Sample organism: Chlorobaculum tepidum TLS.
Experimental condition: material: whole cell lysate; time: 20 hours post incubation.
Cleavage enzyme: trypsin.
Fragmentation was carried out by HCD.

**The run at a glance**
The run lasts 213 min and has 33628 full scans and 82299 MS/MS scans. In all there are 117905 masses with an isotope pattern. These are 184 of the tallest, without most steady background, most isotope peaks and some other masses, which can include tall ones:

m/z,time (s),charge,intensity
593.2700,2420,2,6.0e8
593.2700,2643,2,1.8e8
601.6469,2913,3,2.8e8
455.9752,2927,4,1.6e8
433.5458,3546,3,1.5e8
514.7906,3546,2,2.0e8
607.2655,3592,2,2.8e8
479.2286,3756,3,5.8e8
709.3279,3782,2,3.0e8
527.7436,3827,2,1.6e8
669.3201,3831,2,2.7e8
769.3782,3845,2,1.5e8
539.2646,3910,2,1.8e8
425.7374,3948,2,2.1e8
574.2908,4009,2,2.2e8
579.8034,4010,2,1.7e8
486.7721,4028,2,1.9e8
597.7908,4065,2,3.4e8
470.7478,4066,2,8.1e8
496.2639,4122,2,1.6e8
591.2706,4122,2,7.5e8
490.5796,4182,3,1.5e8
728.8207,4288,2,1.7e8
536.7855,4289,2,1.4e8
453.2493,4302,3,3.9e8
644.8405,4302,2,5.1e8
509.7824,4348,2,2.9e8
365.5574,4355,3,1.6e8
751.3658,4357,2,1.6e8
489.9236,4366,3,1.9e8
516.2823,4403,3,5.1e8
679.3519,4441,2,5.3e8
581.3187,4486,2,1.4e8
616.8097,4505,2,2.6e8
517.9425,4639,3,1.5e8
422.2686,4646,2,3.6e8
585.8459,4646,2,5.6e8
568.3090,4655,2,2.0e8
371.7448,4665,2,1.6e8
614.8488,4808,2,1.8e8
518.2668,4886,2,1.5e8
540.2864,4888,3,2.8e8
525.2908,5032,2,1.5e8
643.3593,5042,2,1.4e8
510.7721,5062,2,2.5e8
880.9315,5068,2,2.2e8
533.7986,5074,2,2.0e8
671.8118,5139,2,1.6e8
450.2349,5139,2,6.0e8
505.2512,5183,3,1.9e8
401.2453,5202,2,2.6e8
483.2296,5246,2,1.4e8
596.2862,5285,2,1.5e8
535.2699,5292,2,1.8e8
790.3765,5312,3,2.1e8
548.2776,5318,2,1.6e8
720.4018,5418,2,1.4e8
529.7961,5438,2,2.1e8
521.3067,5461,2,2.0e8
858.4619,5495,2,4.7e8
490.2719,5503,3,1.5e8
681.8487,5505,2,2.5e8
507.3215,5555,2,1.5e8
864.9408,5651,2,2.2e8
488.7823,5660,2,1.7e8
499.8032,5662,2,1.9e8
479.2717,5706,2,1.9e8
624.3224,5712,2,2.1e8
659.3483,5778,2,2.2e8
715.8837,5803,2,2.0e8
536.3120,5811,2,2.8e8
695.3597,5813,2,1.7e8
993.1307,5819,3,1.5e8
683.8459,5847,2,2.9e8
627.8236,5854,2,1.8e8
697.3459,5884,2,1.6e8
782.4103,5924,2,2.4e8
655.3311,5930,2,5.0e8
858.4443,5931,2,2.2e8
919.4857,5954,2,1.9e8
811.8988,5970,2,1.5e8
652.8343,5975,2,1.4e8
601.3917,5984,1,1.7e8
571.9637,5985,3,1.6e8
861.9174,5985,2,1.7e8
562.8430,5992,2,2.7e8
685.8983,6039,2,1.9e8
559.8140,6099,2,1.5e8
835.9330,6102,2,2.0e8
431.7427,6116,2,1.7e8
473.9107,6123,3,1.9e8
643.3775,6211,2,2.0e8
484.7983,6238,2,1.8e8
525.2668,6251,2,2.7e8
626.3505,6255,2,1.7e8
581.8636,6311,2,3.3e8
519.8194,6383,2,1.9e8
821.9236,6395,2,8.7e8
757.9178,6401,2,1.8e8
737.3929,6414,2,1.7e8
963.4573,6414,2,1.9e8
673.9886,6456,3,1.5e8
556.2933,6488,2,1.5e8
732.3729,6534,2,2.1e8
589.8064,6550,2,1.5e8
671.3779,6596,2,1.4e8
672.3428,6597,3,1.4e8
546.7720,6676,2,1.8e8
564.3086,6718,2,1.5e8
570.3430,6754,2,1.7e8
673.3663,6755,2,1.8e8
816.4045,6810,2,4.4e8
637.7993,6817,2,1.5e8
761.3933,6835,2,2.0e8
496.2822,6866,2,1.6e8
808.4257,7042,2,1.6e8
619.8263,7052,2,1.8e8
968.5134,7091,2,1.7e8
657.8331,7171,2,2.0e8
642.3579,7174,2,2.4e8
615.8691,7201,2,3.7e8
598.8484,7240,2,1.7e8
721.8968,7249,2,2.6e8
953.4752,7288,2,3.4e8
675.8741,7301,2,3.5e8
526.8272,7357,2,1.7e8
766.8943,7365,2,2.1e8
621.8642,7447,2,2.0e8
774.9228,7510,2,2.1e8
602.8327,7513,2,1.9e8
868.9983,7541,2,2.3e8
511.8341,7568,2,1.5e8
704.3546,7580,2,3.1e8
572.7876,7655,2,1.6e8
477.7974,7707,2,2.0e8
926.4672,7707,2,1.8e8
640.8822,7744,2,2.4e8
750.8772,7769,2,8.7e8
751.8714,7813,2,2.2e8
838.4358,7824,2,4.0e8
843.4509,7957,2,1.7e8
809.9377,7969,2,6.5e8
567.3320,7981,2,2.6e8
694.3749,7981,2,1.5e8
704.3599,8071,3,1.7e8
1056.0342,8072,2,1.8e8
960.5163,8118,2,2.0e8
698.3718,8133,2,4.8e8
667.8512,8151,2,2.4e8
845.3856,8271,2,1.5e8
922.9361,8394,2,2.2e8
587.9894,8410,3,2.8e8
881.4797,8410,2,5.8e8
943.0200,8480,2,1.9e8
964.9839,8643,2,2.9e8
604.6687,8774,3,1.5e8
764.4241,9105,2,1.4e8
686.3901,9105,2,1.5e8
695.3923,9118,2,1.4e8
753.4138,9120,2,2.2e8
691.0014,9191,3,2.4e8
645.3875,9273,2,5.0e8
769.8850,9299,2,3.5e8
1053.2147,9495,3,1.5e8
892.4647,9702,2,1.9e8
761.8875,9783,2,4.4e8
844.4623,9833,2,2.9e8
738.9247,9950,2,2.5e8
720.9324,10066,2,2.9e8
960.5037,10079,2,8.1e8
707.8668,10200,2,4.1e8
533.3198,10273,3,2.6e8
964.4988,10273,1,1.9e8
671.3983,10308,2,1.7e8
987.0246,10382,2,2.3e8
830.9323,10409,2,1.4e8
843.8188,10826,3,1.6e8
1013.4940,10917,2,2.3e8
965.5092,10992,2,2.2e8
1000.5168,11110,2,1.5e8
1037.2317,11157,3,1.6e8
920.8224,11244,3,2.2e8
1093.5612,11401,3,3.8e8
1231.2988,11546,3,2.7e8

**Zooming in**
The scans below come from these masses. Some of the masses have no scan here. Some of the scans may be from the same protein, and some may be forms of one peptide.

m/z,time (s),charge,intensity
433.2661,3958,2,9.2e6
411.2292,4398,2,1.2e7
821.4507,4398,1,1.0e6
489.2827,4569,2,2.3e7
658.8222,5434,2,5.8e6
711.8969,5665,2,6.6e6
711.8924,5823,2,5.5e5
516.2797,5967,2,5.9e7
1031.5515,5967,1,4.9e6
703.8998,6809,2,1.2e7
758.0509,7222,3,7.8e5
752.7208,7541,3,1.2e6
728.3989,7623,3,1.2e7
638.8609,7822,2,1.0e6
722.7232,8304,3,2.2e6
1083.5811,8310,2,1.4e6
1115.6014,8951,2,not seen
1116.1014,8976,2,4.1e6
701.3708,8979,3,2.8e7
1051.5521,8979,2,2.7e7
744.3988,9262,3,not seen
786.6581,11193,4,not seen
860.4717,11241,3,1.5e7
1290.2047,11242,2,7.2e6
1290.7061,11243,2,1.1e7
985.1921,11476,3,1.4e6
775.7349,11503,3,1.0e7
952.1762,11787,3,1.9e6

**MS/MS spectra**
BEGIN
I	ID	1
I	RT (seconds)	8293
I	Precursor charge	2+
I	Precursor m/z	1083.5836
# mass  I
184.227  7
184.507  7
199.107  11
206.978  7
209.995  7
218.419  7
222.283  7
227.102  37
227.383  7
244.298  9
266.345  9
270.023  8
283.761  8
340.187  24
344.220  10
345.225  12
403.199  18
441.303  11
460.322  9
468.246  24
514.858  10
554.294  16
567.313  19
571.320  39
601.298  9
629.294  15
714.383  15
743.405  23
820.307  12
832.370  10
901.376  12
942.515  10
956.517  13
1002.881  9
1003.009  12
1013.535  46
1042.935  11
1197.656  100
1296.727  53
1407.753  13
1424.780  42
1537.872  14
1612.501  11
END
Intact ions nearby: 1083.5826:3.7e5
Matches:
1. [Gln->pyro-Glu]-QKYPELQVIAGNVATPEAVR	almost certain, 99%
Ions assigned:
  199.11 internal-TP
  227.10 internal-PE
  340.19 internal-PEL
  345.23 y3+
  403.20 b3+
  468.25 internal-PELQ
  554.29 y5-NH3+
  567.31 internal-PELQV
  571.32 y5+
  601.30 a5+
  629.29 b5+
  743.41 y7+
  956.52 y9+
  1013.54 y10+
  1197.66 y12+
  1296.73 y13+
  1407.75 y14-NH3+
  1424.78 y14+
  1537.87 y15+

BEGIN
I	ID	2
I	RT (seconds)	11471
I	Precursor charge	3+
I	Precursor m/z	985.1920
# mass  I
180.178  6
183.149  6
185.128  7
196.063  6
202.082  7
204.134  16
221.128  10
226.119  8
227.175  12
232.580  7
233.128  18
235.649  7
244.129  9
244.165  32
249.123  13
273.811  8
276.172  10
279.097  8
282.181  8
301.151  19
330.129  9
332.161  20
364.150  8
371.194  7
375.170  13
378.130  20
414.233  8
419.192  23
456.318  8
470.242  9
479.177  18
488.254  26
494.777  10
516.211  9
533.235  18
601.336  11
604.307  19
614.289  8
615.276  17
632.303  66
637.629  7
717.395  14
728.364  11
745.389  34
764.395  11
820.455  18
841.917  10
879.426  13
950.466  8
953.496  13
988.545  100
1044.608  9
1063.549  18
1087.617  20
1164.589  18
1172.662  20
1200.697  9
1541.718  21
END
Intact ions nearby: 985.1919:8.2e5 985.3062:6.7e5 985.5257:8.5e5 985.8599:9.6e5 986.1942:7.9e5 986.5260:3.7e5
Matches:
1. MDKILYDALTFDDVLLVPAYSNVLPK	almost certain, 99%
Ions assigned:
  244.17 y2+
  301.15 internal-SNV
  330.13 internal-DDV
  332.16 internal-PAY
  364.15 internal-TFD
  375.17 b3+
  378.13 internal-FDD
  414.23 internal-SNVL
  419.19 internal-PAYS
  456.32 y4+
  470.24 b4-H2O+
  479.18 internal-TFDD
  488.25 b4+
  494.78 y9++
  533.24 internal-PAYSN
  601.34 b5+
  632.30 internal-PAYSNV
  764.40 b6+
  820.46 y7+
  879.43 b7+
  950.47 b8+
  988.55 y9+
  1063.55 b9+
  1087.62 y10+
  1164.59 b10+
  1200.70 y11+
  1541.72 b13+

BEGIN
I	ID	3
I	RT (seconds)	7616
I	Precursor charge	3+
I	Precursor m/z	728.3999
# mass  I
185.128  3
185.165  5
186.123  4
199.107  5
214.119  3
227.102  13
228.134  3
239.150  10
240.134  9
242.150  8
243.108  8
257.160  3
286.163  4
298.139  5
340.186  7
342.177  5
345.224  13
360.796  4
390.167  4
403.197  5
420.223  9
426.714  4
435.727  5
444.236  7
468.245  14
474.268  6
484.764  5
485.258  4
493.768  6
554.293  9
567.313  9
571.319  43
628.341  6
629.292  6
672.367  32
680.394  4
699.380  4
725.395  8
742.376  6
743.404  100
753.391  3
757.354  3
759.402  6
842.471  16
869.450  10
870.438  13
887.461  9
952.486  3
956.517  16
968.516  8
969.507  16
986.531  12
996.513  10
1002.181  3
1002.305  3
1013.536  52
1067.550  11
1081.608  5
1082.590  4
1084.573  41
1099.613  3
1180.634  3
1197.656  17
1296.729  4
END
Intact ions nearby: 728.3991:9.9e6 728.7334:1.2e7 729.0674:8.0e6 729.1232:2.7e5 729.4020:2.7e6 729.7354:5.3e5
Compared with scan 1, the neutral mass is about 17.03 Da heavier. The peaks in common include scan 1's y3+, y5+, y7+, y9+, y10+, y12+ and y13+. Shifted by that mass: that scan's b3+ to 420.22.
Matches:
1. QKYPELQVIAGNVATPEAVR	almost certain, 99%
Ions assigned:
  185.13 internal-IA
  186.12 internal-NV-CO
  199.11 internal-TP
  214.12 internal-NV
  227.10 internal-PE
  228.13 internal-QV
  239.15 b2-H2O+
  240.13 b2-NH3+
  242.15 internal-LQ
  243.11 internal-AGN
  257.16 b2+
  286.16 y5++
  298.14 internal-PEA
  340.19 internal-PEL
  342.18 internal-AGNV
  345.22 y3+
  390.17 internal-YPE
  403.20 b3-NH3+
  420.22 b3+
  444.24 b7++
  468.25 internal-PELQ
  474.27 y4+
  484.76 b8-H2O++
  485.26 b8-NH3++
  493.77 b8++
  554.29 y5-NH3+
  567.31 internal-PELQV
  571.32 y5+
  629.29 b5-NH3+
  672.37 y6+
  680.39 internal-PELQVI
  725.40 y7-H2O+
  742.38 b6-NH3+
  743.40 y7+
  759.40 b6+
  842.47 y8+
  869.45 b7-H2O+
  870.44 b7-NH3+
  887.46 b7+
  956.52 y9+
  968.52 b8-H2O+
  969.51 b8-NH3+
  986.53 b8+
  996.51 y10-NH3+
  1013.54 y10+
  1067.55 y11-NH3+
  1081.61 b9-H2O+
  1082.59 b9-NH3+
  1084.57 y11+
  1099.61 b9+
  1180.63 y12-NH3+
  1197.66 y12+
  1296.73 y13+

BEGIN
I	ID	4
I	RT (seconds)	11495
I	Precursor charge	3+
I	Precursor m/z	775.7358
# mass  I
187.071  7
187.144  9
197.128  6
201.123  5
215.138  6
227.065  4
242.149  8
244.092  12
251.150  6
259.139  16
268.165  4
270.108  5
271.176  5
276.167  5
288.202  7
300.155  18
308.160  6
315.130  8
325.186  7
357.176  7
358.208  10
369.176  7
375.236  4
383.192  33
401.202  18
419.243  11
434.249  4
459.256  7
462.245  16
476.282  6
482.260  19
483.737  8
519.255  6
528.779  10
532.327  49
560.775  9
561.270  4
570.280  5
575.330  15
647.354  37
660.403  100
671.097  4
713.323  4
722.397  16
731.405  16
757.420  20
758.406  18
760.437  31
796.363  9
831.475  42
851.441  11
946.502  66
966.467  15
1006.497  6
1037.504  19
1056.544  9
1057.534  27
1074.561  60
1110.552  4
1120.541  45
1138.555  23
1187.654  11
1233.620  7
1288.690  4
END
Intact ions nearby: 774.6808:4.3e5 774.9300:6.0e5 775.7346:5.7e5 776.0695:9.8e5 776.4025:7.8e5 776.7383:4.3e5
Matches:
1. NPIHLFEDATIQDAIDLMIR	almost certain, 99%
Ions assigned:
  187.07 internal-DA
  187.14 internal-TI-CO
  197.13 internal-TI-H2O
  215.14 internal-TI
  242.15 internal-IQ
  244.09 internal-QD
  251.15 internal-IH
  271.18 y2-NH3+
  288.20 y2+
  300.16 internal-DAI
  308.16 b3-NH3+
  315.13 internal-QDA
  325.19 b3+
  357.18 internal-IQD
  401.20 internal-DATI
  419.24 y3+
  434.25 a4+
  462.25 b4+
  483.74 b8++
  519.26 b9++
  528.78 y9-H2O++
  532.33 y4+
  560.78 b10-H2O++
  561.27 b10-NH3++
  575.33 b5+
  647.35 y5+
  722.40 b6+
  760.44 y6+
  831.48 y7+
  851.44 b7+
  946.50 y8+
  966.47 b8+
  1037.50 b9+
  1056.54 y9-H2O+
  1074.56 y9+
  1110.55 a10+
  1120.54 b10-H2O+
  1138.56 b10+
  1187.65 y10+
  1233.62 b11-H2O+
  1288.69 y11+

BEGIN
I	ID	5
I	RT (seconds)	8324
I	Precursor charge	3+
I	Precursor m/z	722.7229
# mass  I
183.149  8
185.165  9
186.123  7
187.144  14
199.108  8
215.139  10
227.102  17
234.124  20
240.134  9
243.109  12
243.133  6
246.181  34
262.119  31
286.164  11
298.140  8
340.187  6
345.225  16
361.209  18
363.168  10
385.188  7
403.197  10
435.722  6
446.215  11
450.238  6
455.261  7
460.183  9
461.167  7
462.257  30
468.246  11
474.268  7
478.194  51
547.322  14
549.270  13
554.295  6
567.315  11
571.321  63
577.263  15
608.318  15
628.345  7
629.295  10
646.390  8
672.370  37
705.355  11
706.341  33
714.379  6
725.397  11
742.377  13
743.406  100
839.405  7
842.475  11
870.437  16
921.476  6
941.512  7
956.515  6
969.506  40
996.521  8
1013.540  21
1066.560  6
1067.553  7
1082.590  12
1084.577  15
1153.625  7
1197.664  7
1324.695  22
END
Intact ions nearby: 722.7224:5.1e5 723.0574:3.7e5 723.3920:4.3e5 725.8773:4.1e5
Same neutral mass as scan 1, at another charge. Recurring here: scan 1's b3+, b5+, y3+, y5+, y7+, y9+, y10+ and y12+.
Matches:
1. [Gln->pyro-Glu]-QKYPELQVIAGNVATPEAVR	almost certain, 99%
Ions assigned:
  199.11 internal-TP
  215.14 internal-EL-CO
  227.10 internal-PE
  240.13 b2+
  243.11 internal-AGN
  243.13 internal-EL
  286.16 y5++
  298.14 internal-PEA
  340.19 internal-PEL
  345.23 y3+
  385.19 b3-H2O+
  403.20 b3+
  435.72 b7++
  468.25 internal-PELQ
  474.27 y4+
  554.30 y5-NH3+
  567.32 internal-PELQV
  571.32 y5+
  629.30 b5+
  672.37 y6+
  714.38 a6+
  725.40 y7-H2O+
  742.38 b6+
  743.41 y7+
  842.48 y8+
  870.44 b7+
  941.51 a8+
  956.52 y9+
  969.51 b8+
  996.52 b19++
  1013.54 y10+
  1066.56 y11-H2O+
  1067.55 y11-NH3+
  1082.59 b9+
  1084.58 y11+
  1153.63 b10+
  1197.66 y12+
  1324.70 b12+

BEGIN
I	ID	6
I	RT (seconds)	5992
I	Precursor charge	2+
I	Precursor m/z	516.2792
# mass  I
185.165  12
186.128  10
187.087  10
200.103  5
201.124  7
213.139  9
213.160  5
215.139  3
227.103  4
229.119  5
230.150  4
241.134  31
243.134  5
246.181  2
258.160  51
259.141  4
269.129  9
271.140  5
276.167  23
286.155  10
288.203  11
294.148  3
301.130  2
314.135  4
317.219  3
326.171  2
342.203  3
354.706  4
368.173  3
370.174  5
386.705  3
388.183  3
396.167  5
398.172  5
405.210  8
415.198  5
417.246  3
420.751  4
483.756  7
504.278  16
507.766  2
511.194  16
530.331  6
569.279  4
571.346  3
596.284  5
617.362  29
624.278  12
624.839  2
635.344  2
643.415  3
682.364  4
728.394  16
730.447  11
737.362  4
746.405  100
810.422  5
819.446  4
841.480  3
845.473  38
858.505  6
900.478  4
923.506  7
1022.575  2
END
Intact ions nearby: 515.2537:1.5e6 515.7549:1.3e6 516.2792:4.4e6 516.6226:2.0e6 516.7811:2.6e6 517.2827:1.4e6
Matches:
1. WVELVETR	almost certain, 99%
Ions assigned:
  185.17 internal-LV-CO
  201.12 internal-VE-CO
  213.16 internal-LV
  215.14 internal-EL-CO
  229.12 internal-VE
  243.13 internal-EL
  258.16 a2+
  259.14 y2-NH3+
  276.17 y2+
  286.16 b2+
  342.20 internal-VEL
  388.18 y3-NH3+
  405.21 y3+
  415.20 b3+
  504.28 y4+
  507.77 p-NH3++
  617.36 y5+
  728.39 y6-H2O+
  746.41 y6+
  845.47 y7+
Probably co-isolated: TAQSILELR, 2+, precursor 515.80. Ions: y2+ 288.20, y3+ 417.25, y4+ 530.33, y5+ 643.42, y6+ 730.45, y7+ 858.51

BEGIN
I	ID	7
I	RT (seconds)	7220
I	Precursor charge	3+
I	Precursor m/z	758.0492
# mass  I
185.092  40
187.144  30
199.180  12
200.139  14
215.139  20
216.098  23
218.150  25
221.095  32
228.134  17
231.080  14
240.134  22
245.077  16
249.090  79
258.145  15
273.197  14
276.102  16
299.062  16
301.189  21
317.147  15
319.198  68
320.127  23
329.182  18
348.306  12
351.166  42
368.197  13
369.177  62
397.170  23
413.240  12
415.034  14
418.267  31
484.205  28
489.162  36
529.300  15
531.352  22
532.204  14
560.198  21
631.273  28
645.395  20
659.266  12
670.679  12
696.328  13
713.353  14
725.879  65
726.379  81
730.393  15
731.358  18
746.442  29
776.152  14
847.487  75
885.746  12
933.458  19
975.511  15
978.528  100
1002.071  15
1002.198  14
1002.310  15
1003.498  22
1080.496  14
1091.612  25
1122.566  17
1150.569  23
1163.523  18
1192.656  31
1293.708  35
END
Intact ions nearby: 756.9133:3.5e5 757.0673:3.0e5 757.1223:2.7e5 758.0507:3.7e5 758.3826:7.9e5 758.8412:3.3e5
Matches:
1. M[Oxidation]TASSDEKITTIMTTNLVTAK	almost certain, 99%
Ions assigned:
  185.09 b2-CH4SO+
  200.14 y2-H2O+
  218.15 y2+
  221.10 a2+
  231.08 b2-H2O+
  249.09 b2+
  301.19 y3-H2O+
  317.15 internal-TTN
  319.20 y3+
  320.13 b3+
  329.18 internal-TNL
  418.27 y4+
  531.35 y5+
  645.40 y6+
  746.44 y7+
  847.49 y8+
  978.53 y9+
  1080.50 b10+
  1091.61 y10+
  1163.52 b11-H2O+
  1192.66 y11+
  1293.71 y12+

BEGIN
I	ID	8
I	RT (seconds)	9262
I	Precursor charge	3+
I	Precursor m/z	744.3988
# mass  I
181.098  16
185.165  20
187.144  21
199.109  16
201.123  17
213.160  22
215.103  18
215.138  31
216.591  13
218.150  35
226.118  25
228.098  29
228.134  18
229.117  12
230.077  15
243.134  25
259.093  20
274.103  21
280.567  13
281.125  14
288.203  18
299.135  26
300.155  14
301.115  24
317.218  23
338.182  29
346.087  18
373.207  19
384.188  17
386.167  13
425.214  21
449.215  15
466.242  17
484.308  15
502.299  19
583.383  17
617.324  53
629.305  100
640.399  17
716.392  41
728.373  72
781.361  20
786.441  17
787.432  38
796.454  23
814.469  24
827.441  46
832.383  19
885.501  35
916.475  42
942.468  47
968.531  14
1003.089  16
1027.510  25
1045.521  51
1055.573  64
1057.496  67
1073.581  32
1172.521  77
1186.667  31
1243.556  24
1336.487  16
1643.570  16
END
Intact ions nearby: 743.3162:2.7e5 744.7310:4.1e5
Matches:
1. KLEIVGSSATSIEEAVN[Deamidated]NAVAK	highly likely, 95%
Ions assigned:
  201.12 y2-NH3+
  218.15 y2+
  300.16 internal-EAV
  301.12 internal-N[Deamidated]NA
  317.22 y3+
  373.21 internal-ATSI
  484.31 b4+
  502.30 y5+
  583.38 b5+
  617.32 y6+
  640.40 b6+
  716.39 y7+
  787.43 y8+
  796.45 b8-H2O+
  814.47 b8+
  885.50 b9+
  916.48 y9+
  968.53 b10-H2O+
  1027.51 y10-H2O+
  1045.52 y10+
  1055.57 b11-H2O+
  1073.58 b11+
  1186.67 b12+

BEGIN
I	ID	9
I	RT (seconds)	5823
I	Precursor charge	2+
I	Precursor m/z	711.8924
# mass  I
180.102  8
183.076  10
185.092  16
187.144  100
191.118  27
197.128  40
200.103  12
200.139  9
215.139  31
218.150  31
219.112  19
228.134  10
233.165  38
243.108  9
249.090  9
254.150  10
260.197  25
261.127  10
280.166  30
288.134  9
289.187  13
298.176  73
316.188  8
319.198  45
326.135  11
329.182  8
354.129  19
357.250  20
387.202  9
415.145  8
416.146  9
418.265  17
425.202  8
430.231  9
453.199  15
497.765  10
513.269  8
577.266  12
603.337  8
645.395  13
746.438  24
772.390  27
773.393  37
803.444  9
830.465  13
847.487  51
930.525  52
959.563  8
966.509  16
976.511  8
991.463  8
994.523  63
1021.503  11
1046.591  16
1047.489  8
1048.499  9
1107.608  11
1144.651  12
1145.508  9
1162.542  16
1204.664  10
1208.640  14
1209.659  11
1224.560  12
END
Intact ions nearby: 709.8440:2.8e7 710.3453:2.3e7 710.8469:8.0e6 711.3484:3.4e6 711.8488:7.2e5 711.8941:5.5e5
Against scan 7, the neutral mass is about 849.36 Da lighter. Shared peaks include scan 7's y2+, y3+, y4+, y6+, y7+ and y8+.
Matches:
1. ITTIM[Oxidation]TTNLVTAK	highly likely, 90%
Ions assigned:
  187.14 a2+
  197.13 b2-H2O+
  200.14 y2-H2O+
  215.14 b2+
  218.15 y2+
  228.13 internal-NL
  249.09 internal-M[Oxidation]T
  261.13 internal-IM[Oxidation]
  298.18 b3-H2O+
  316.19 b3+
  319.20 y3+
  329.18 internal-TNL
  418.27 y4+
  430.23 internal-TTNL
  497.77 y9++
  645.40 y6+
  746.44 y7+
  830.47 y8-NH3+
  847.49 y8+
  930.53 y9-CH4SO+
  976.51 y9-H2O+
  994.52 y9+
  1107.61 y10+
  1144.65 y11-CH4SO+

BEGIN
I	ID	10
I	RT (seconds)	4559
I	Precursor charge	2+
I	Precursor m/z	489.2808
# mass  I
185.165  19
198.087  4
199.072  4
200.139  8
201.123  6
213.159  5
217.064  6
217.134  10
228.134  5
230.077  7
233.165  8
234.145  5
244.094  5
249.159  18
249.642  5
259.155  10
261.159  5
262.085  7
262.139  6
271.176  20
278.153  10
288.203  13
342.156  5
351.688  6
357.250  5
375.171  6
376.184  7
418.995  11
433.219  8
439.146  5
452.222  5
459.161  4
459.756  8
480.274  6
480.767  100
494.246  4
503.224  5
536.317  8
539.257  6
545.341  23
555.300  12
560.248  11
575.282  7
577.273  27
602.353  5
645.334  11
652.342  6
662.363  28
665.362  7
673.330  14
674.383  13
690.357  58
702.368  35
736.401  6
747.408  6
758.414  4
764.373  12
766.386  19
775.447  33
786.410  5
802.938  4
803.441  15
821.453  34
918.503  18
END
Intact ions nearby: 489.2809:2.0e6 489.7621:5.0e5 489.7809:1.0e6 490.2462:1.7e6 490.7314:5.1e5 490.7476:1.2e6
Matches:
1. RFESGIIR	almost certain, 99%
Ions assigned:
  271.18 y2-NH3+
  288.20 y2+
  433.22 b3+
  480.27 p-H2O++
  480.77 p-NH3++
  503.22 b4-NH3+
  545.34 y5+
  560.25 b5-NH3+
  577.27 b5+
  662.36 a6+
  673.33 b6-NH3+
  674.38 y6+
  690.36 b6+
  775.45 a7+
  786.41 b7-NH3+
  803.44 b7+
  821.45 y7+
Probably co-isolated: VLNISYNR, 2+, precursor 489.77. Ions: b2+ 213.16, y3+ 452.22, y4+ 539.26, y5+ 652.34, y6+ 766.39

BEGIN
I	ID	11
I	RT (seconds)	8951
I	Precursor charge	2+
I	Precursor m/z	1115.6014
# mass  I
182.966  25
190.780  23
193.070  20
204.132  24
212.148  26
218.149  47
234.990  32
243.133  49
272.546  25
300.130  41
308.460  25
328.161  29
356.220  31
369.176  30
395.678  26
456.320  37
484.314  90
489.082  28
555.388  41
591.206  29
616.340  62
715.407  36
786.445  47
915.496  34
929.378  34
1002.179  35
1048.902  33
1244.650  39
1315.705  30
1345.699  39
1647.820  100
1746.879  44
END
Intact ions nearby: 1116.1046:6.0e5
Compared with scan 8, this peptide measures about 0.99 Da lighter. The peaks in common include that scan's b4+ and y2+. Shifted by that mass: scan 8's y6+ to 616.34, y7+ to 715.41, y8+ to 786.45, y9+ to 915.50.
Matches:
1. KLEIVGSSATSIEEAVNNAVAK	highly likely, 90%
Ions assigned:
  218.15 y2+
  243.13 internal-LE
  300.13 internal-NNA
  328.16 internal-VNN
  456.32 a4+
  484.31 b4+
  616.34 y6+
  715.41 y7+
  786.45 y8+
  915.50 y9+
  1244.65 y12+
  1315.71 b13+
  1345.70 y13+
  1647.82 y17+
  1746.88 y18+

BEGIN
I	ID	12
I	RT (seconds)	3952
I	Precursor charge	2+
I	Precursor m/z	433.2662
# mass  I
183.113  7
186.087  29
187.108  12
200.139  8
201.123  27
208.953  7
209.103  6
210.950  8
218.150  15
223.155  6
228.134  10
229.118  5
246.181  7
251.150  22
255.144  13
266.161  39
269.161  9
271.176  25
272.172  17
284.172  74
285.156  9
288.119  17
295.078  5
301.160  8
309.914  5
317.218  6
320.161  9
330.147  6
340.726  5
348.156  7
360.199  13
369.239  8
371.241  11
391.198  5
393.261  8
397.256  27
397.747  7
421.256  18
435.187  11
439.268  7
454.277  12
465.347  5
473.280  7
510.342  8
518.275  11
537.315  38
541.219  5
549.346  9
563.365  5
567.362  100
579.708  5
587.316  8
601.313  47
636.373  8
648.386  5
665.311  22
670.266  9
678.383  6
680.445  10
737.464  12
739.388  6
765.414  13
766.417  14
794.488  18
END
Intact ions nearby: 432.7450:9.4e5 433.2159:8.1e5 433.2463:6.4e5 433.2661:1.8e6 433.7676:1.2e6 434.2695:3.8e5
Matches:
1. AGGIGIIHK	almost certain, 99%
Ions assigned:
  186.09 b3+
  228.13 internal-GGI
  266.16 y2-H2O+
  284.17 y2+
  285.16 internal-GGIG
  340.73 y6++
  369.24 y7++
  397.26 y3+
  397.75 y8++
  421.26 internal-GIIH
  510.34 y4+
  567.36 y5+
  680.45 y6+
  737.46 y7+
  794.49 y8+
Probably co-isolated: SIM[Oxidation]M[Oxidation]VPR, 2+, precursor 433.22. Ions: b2+ 201.12, y2+ 272.17, b3+ 348.16, y3+ 371.24, y4+ 518.28, y5+ 665.31

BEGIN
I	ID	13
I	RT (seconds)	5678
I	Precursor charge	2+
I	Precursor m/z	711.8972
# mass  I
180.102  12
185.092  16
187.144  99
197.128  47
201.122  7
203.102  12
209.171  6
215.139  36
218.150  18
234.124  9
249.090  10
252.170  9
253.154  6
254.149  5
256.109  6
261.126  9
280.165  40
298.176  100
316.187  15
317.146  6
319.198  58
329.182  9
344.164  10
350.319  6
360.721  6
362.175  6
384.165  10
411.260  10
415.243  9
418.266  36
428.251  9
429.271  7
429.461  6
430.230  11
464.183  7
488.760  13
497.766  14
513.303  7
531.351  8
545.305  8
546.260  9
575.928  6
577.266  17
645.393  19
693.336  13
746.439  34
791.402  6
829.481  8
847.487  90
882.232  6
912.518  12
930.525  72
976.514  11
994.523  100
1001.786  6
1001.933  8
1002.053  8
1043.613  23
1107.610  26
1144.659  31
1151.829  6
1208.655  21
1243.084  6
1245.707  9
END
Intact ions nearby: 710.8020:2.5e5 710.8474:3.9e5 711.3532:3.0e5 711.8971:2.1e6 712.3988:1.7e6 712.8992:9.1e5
Same precursor as scan 9, but 2 min earlier. Shared peaks include that scan's y3+, y4+, y6+, y7+, y8+, y9+, y9++ and y10+.
Matches:
1. ITTIM[Oxidation]TTNLVTAK	almost certain, 99%
Ions assigned:
  185.09 internal-TT-H2O
  187.14 a2+
  197.13 b2-H2O+
  201.12 y2-NH3+
  203.10 internal-TT
  215.14 b2+
  218.15 y2+
  249.09 internal-M[Oxidation]T
  261.13 internal-IM[Oxidation]
  298.18 b3-H2O+
  316.19 b3+
  317.15 internal-TTN
  319.20 y3+
  329.18 internal-TNL
  344.16 internal-TIM[Oxidation]-H2O
  362.18 internal-TIM[Oxidation]
  411.26 b4-H2O+
  415.24 y8-H2O++
  418.27 y4+
  428.25 internal-TNLV
  429.27 b4+
  430.23 internal-TTNL
  464.18 internal-M[Oxidation]TTN
  488.76 y9-H2O++
  497.77 y9++
  531.35 y5+
  545.31 y10-H2O++
  645.39 y6+
  746.44 y7+
  829.48 y8-H2O+
  847.49 y8+
  930.53 y9-CH4SO+
  976.51 y9-H2O+
  994.52 y9+
  1043.61 y10-CH4SO+
  1107.61 y10+
  1144.66 y11-CH4SO+
  1208.66 y11+
  1245.71 y12-CH4SO+

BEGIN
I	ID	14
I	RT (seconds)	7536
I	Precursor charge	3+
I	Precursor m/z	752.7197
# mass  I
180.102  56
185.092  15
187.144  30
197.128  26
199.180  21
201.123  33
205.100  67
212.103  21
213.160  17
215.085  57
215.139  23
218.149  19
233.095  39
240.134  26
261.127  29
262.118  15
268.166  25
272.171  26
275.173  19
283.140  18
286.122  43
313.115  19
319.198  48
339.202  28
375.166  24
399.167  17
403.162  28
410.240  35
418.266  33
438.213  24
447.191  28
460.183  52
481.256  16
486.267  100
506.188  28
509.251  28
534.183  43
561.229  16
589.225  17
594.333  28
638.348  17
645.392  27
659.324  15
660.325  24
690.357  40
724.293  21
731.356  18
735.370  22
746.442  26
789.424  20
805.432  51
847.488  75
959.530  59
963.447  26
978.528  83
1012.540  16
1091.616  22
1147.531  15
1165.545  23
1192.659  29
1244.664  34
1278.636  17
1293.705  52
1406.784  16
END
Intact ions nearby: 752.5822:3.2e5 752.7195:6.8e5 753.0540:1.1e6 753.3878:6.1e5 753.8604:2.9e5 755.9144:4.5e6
Relative to scan 7, the neutral mass is about 15.99 Da lighter. Recurring here: that scan's y4+, y6+, y7+, y8+, y9+, y10+, y11+ and y12+. Moved by the same mass: that scan's b2+ to 233.10.
Matches:
1. MTASSDEKITTIMTTNLVTAK	almost certain, 99%
Ions assigned:
  187.14 internal-IT-CO
  197.13 internal-IT-H2O
  201.12 y2-NH3+
  205.10 a2+
  213.16 internal-LV
  215.09 b2-H2O+
  215.14 internal-IT
  218.15 y2+
  233.10 b2+
  286.12 b3-H2O+
  319.20 y3+
  418.27 y4+
  460.18 b5-H2O+
  481.26 y9-NH3++
  638.35 y12-H2O++
  645.39 y6+
  746.44 y7+
  847.49 y8+
  963.45 b9+
  978.53 y9+
  1012.54 y19++
  1091.62 y10+
  1147.53 b11-H2O+
  1165.55 b11+
  1192.66 y11+
  1278.64 b12+
  1293.71 y12+
  1406.78 y13+
Probably co-isolated: LM[Oxidation]ADVGLVGFPNAGK, 2+, precursor 752.89. Ions: b2+ 261.13, y3+ 275.17, b4+ 447.19, y5+ 486.27, y7+ 690.36, y8+ 789.42, y10+ 959.53, y13+ 1244.66

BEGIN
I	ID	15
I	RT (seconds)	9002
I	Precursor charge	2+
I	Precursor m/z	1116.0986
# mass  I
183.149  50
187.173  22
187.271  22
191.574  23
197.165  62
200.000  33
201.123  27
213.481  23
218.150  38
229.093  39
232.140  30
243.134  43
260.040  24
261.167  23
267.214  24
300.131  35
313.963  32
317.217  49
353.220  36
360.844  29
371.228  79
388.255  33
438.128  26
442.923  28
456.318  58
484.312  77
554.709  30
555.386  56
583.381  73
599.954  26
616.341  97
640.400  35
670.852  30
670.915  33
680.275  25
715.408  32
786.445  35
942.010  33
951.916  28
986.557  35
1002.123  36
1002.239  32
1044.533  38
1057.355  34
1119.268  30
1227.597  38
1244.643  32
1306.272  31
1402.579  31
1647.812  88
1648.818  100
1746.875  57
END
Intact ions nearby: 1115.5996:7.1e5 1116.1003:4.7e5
Matches:
1. KLEIVGSSATSIEEAVNNAVAK selected as M+1	almost certain, 99%
Ions assigned:
  201.12 y2-NH3+
  218.15 y2+
  229.09 internal-NN
  243.13 internal-LE
  300.13 internal-NNA
  317.22 y3+
  353.22 b3-H2O+
  371.23 b3+
  388.26 y4+
  456.32 a4+
  484.31 b4+
  555.39 a5+
  583.38 b5+
  616.34 y6+
  640.40 b6+
  715.41 y7+
  786.45 y8+
  986.56 b10+
  1044.53 y10+
  1244.64 y12+
  1647.81 y17+
  1648.82 y17+ iso1
  1746.88 y18+

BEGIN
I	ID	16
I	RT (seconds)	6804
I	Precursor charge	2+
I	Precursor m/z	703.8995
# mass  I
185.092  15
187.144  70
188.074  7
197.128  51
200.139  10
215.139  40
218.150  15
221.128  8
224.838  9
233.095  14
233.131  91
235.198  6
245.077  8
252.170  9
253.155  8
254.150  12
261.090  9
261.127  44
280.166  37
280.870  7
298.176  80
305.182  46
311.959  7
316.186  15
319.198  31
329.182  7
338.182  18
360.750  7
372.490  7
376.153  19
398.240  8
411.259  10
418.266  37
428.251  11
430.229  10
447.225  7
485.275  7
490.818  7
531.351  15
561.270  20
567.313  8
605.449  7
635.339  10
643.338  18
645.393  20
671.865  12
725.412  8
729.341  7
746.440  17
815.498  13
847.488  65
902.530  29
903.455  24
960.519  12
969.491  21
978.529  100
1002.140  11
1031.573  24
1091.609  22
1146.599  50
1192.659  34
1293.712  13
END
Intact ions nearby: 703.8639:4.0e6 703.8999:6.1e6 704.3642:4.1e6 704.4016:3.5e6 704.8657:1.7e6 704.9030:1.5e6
Against scan 9, the neutral mass is about 15.99 Da lighter. Recurring here: scan 9's b2+, b3+, y2+, y3+, y4+, y6+, y7+ and y8+. Moved by the same mass: that scan's y9+ to 978.53, y10+ to 1091.61.
Matches:
1. ITTIMTTNLVTAK	almost certain, 99%
Ions assigned:
  187.14 a2+
  197.13 b2-H2O+
  200.14 y2-H2O+
  215.14 b2+
  218.15 y2+
  233.10 internal-MT
  298.18 b3-H2O+
  316.19 b3+
  319.20 y3+
  329.18 internal-TNL
  411.26 b4-H2O+
  418.27 y4+
  428.25 internal-TNLV
  430.23 internal-TTNL
  447.23 internal-TTIM
  531.35 y5+
  645.39 y6+
  746.44 y7+
  847.49 y8+
  960.52 y9-H2O+
  978.53 y9+
  1091.61 y10+
  1192.66 y11+
  1293.71 y12+
Probably co-isolated: M[Oxidation]LDESGLNLISAK, 2+, precursor 703.86. Ions: b2+ 261.13, y3+ 305.18, b3+ 376.15, y8+ 815.50, y9+ 902.53, y10+ 1031.57, y11+ 1146.60

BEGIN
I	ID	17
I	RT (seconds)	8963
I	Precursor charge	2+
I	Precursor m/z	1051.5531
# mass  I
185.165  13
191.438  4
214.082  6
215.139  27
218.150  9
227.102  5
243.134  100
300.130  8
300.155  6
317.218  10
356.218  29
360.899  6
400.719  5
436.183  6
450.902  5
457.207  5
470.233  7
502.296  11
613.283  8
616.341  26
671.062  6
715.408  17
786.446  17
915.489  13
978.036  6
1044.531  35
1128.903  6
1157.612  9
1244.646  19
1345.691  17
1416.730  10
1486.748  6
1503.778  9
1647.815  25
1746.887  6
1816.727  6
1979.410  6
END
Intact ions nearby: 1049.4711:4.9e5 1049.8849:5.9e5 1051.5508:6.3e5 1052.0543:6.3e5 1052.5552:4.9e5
Compared with scan 11, this peptide measures about 128.10 Da lighter. The peaks in common include scan 11's y6+, y7+, y8+, y9+, y12+, y13+, y17+ and y18+. Shifted by that mass: that scan's b4+ to 356.22 (b3+ here).
Matches:
1. LEIVGSSATSIEEAVNNAVAK	almost certain, 99%
Ions assigned:
  215.14 a2+
  218.15 y2+
  243.13 b2+
  300.13 internal-NNA
  300.16 internal-EAV
  317.22 y3+
  356.22 b3+
  502.30 y5+
  616.34 y6+
  715.41 y7+
  786.45 y8+
  915.49 y9+
  1044.53 y10+
  1157.61 y11+
  1244.65 y12+
  1345.69 y13+
  1416.73 y14+
  1647.82 y17+
  1746.89 y18+

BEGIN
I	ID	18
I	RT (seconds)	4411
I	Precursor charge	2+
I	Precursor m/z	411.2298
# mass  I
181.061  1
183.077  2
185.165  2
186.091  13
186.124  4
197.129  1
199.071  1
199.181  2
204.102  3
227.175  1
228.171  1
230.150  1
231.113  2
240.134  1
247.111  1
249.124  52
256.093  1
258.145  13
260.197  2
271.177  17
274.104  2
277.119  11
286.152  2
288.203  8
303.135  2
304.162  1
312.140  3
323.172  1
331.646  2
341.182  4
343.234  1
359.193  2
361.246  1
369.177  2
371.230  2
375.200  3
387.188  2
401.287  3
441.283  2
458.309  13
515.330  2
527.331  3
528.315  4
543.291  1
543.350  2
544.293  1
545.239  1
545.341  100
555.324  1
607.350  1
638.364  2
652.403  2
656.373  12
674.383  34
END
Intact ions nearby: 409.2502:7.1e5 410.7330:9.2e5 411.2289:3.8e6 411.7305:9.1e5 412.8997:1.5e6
Against scan 10, the neutral mass is about 156.10 Da lighter. Shared peaks include scan 10's y2+, y5+ and y6+. Moved by the same mass: that scan's b3+ to 277.12 (b2+ here).
Matches:
1. FESGIIR	almost certain, 99%
Ions assigned:
  199.18 internal-II-CO
  227.18 internal-II
  240.13 internal-SGI-H2O
  249.12 a2+
  256.09 internal-ESG-H2O
  258.15 internal-SGI
  271.18 y2-NH3+
  274.10 internal-ESG
  277.12 b2+
  288.20 y2+
  371.23 internal-SGII
  387.19 internal-ESGI
  401.29 y3+
  441.28 y4-NH3+
  458.31 y4+
  527.33 y5-H2O+
  528.32 y5-NH3+
  545.34 y5+
  656.37 y6-H2O+
  674.38 y6+

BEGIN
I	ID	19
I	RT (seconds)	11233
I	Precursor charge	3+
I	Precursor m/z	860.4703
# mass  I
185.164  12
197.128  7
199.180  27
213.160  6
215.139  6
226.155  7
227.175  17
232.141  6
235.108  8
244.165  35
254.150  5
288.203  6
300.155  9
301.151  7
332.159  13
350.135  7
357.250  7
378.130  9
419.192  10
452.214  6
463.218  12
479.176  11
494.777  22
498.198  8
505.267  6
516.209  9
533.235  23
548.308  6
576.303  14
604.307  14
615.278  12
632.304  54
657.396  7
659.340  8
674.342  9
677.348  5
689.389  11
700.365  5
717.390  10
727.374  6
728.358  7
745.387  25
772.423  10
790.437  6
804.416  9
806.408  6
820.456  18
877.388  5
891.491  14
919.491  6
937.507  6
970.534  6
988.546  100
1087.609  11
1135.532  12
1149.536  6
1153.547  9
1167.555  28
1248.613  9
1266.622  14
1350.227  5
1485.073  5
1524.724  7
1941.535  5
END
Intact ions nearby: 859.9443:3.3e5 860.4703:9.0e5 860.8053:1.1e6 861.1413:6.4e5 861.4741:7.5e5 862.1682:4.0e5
Against scan 2, this peptide measures about 374.17 Da lighter. The peaks in common include that scan's y2+, y7+, y9+, y9++ and y10+. Shifted by that mass: that scan's b5+ to 227.18 (b2+ here), b7+ to 505.27 (b4+ here), b8+ to 576.30 (b5+ here), b9+ to 689.39 (b6+ here), b10+ to 790.44 (b7+ here).
Matches:
1. ILYDALTFDDVLLVPAYSNVLPK	almost certain, 99%
Ions assigned:
  185.16 internal-VL-CO
  197.13 internal-VP
  199.18 a2+
  213.16 internal-VL
  215.14 internal-LT
  226.16 y2-H2O+
  227.18 b2+
  235.11 internal-AY
  244.17 y2+
  300.16 internal-DAL
  301.15 internal-SNV
  332.16 internal-PAY
  350.14 internal-YDA
  357.25 y3+
  378.13 internal-FDD
  419.19 internal-PAYS
  463.22 internal-LYDA
  479.18 internal-TFDD
  494.78 y9++
  505.27 b4+
  533.24 internal-PAYSN
  548.31 a5+
  576.30 b5+
  632.30 internal-PAYSNV
  657.40 y6+
  689.39 b6+
  772.42 b7-H2O+
  790.44 b7+
  820.46 y7+
  891.49 y8+
  919.49 b8-H2O+
  937.51 b8+
  970.53 y9-H2O+
  988.55 y9+
  1087.61 y10+
  1149.54 b10-H2O+
  1167.56 b10+
  1248.61 b11-H2O+
  1266.62 b11+

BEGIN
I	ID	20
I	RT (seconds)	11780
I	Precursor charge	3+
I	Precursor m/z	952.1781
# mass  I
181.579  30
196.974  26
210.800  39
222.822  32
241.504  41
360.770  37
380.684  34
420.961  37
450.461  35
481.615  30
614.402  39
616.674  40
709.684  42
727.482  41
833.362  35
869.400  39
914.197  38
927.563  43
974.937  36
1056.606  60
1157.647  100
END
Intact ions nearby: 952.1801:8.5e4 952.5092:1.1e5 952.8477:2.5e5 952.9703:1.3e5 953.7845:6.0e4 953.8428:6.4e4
Matches:
1. QIEVNIPLVSAAM[Oxidation]DTVTEAELAIALAR	about even, 60%
Ions assigned:
  614.40 y6+
  727.48 y7+
  927.56 y9+
  1056.61 y10+
  1157.65 y11+

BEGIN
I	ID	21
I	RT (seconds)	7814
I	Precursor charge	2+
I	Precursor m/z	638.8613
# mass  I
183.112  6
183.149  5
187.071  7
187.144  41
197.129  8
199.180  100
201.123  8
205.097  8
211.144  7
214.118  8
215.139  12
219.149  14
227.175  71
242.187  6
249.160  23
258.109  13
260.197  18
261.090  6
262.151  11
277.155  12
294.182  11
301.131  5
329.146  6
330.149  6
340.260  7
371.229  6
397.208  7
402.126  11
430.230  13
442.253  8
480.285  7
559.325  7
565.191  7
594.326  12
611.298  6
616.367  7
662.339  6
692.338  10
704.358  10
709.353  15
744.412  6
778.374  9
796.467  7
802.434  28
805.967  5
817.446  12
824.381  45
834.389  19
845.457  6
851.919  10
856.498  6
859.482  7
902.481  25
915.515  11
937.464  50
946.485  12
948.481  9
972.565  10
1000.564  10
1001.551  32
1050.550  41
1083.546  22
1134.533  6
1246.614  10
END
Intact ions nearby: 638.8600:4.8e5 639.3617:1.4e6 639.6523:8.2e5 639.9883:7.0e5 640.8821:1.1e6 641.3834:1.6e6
Matches:
1. LLIIDDNGYLK	almost certain, 99%
Ions assigned:
  199.18 a2+
  227.18 b2+
  242.19 y2-H2O+
  260.20 y2+
  340.26 b3+
  402.13 internal-DDNG
  480.29 y4+
  594.33 y5+
  709.35 y6+
  824.38 y7+
  937.46 y8+
  1050.55 y9+
Probably co-isolated: GFTQTRPVLLGENIEIK, 3+, precursor 639.03. Ions: b2+ 205.10, y5+ 616.37, y7+ 802.43, y8+ 915.52, b9+ 1000.56

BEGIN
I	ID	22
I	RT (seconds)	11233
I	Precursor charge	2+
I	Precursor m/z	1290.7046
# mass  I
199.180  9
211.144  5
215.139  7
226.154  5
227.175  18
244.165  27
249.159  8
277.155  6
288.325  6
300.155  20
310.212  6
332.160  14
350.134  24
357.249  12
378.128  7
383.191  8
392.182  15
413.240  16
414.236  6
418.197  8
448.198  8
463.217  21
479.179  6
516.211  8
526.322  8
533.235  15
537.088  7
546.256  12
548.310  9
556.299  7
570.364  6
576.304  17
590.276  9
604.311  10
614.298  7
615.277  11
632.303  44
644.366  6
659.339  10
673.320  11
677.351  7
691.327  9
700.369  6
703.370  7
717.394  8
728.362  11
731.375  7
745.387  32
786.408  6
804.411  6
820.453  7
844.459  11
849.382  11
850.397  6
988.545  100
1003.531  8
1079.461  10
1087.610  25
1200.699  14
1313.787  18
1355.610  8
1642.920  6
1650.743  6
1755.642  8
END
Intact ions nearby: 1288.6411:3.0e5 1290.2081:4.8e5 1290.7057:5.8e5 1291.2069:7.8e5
Matches:
1. ILYDALTFDDVLLVPAYSNVLPK selected as M+1	highly likely, 95%
Ions assigned:
  199.18 a2+
  226.15 y2-H2O+
  227.18 b2+
  244.17 y2+
  300.16 internal-DAL
  310.21 internal-LVP
  332.16 internal-PAY
  350.13 internal-YDA
  357.25 y3+
  378.13 internal-FDD
  392.18 internal-LYD
  414.24 internal-SNVL
  463.22 internal-LYDA
  479.18 internal-TFDD
  533.24 internal-PAYSN
  548.31 a5+
  570.36 y5+
  576.30 b5+
  632.30 internal-PAYSNV
  820.45 y7+
  988.55 y9+
  1087.61 y10+
  1200.70 y11+
  1313.79 y12+
  1642.92 y15+

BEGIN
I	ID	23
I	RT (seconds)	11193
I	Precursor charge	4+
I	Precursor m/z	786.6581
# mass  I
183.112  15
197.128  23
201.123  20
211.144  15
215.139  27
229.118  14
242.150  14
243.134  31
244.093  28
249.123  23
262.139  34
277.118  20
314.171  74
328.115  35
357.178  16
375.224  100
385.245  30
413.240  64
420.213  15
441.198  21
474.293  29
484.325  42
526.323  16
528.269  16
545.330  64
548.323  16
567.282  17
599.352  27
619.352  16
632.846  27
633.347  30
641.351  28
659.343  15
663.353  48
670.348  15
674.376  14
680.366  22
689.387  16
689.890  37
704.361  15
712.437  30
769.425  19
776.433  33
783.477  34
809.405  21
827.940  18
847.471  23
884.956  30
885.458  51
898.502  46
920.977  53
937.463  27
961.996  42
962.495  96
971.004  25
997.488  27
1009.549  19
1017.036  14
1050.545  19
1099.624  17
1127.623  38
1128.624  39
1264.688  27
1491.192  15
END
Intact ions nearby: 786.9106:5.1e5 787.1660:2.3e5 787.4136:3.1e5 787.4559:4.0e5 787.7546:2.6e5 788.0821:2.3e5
Matches:
1. FESGIIRNPIHLFEDATIQDAIDLM[Oxidation]IR	highly likely, 90%
Ions assigned:
  249.12 a2+
  277.12 b2+
  357.18 internal-IQD
  413.24 internal-AIDL
  484.33 y4-CH4SO+
  548.32 y4+
  599.35 y5-CH4SO+
  632.85 b11++
  633.35 b11++ iso1
  663.35 y5+
  689.39 b12++
  712.44 y6-CH4SO+
  776.43 y6+
  783.48 y7-CH4SO+
  847.47 y7+
  884.96 b15++
  885.46 b15++ iso1
  898.50 y8-CH4SO+
  962.00 b17-H2O++
  962.50 y8+
  971.00 b17++
  1099.62 a10+
  1127.62 b10+
  1128.62 b10+ iso1
  1264.69 b11+

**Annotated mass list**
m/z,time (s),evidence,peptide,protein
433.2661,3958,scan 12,AGGIGIIHK,guaB
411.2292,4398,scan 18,FESGIIR,guaB
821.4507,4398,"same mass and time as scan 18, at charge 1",FESGIIR,guaB
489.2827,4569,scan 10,RFESGIIR,guaB
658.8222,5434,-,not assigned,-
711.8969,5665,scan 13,ITTIM[Oxidation]TTNLVTAK,guaB
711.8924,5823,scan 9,ITTIM[Oxidation]TTNLVTAK,guaB
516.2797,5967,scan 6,WVELVETR,Dodecin (Q8KAD4)
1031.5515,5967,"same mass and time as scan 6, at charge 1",WVELVETR,Dodecin (Q8KAD4)
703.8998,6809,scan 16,ITTIMTTNLVTAK,guaB
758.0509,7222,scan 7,M[Oxidation]TASSDEKITTIMTTNLVTAK,guaB
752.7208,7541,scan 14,MTASSDEKITTIMTTNLVTAK,guaB
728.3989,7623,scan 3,QKYPELQVIAGNVATPEAVR,guaB
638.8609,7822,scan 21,LLIIDDNGYLK,guaB
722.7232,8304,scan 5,[Gln->pyro-Glu]-QKYPELQVIAGNVATPEAVR,guaB
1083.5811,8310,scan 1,[Gln->pyro-Glu]-QKYPELQVIAGNVATPEAVR,guaB
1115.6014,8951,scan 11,KLEIVGSSATSIEEAVNNAVAK,Dodecin (Q8KAD4)
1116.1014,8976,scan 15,KLEIVGSSATSIEEAVNNAVAK selected as M+1,Dodecin (Q8KAD4)
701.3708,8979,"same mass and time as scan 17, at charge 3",LEIVGSSATSIEEAVNNAVAK,Dodecin (Q8KAD4)
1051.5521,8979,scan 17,LEIVGSSATSIEEAVNNAVAK,Dodecin (Q8KAD4)
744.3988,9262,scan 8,KLEIVGSSATSIEEAVN[Deamidated]NAVAK,Dodecin (Q8KAD4)
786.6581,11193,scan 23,FESGIIRNPIHLFEDATIQDAIDLM[Oxidation]IR,guaB
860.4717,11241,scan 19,ILYDALTFDDVLLVPAYSNVLPK,guaB
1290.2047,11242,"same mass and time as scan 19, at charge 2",ILYDALTFDDVLLVPAYSNVLPK,guaB
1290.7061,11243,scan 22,ILYDALTFDDVLLVPAYSNVLPK selected as M+1,guaB
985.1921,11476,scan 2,MDKILYDALTFDDVLLVPAYSNVLPK,guaB
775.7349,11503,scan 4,NPIHLFEDATIQDAIDLMIR,guaB
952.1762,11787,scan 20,QIEVNIPLVSAAM[Oxidation]DTVTEAELAIALAR (uncertain),"guaB, if the peptide is right"

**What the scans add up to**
- Scans 1, 2, 3, 4, 5, 7, 9, 10, 12, 13, 14, 16, 18, 19, 21, 22 and 23: 11 peptides of Inosine-5'-monophosphate dehydrogenase (guaB, Q8KCW4). These scans cover residues 1-26, 64-72, 88-115, 146-166, 186-196 and 269-288 of its 494 residues. Scan 20 may belong here too.
- Scans 6, 8, 11, 15 and 17: 3 peptides of Dodecin (CT2229, Q8KAD4). These scans cover residues 8-29 and 39-46 of its 70 residues.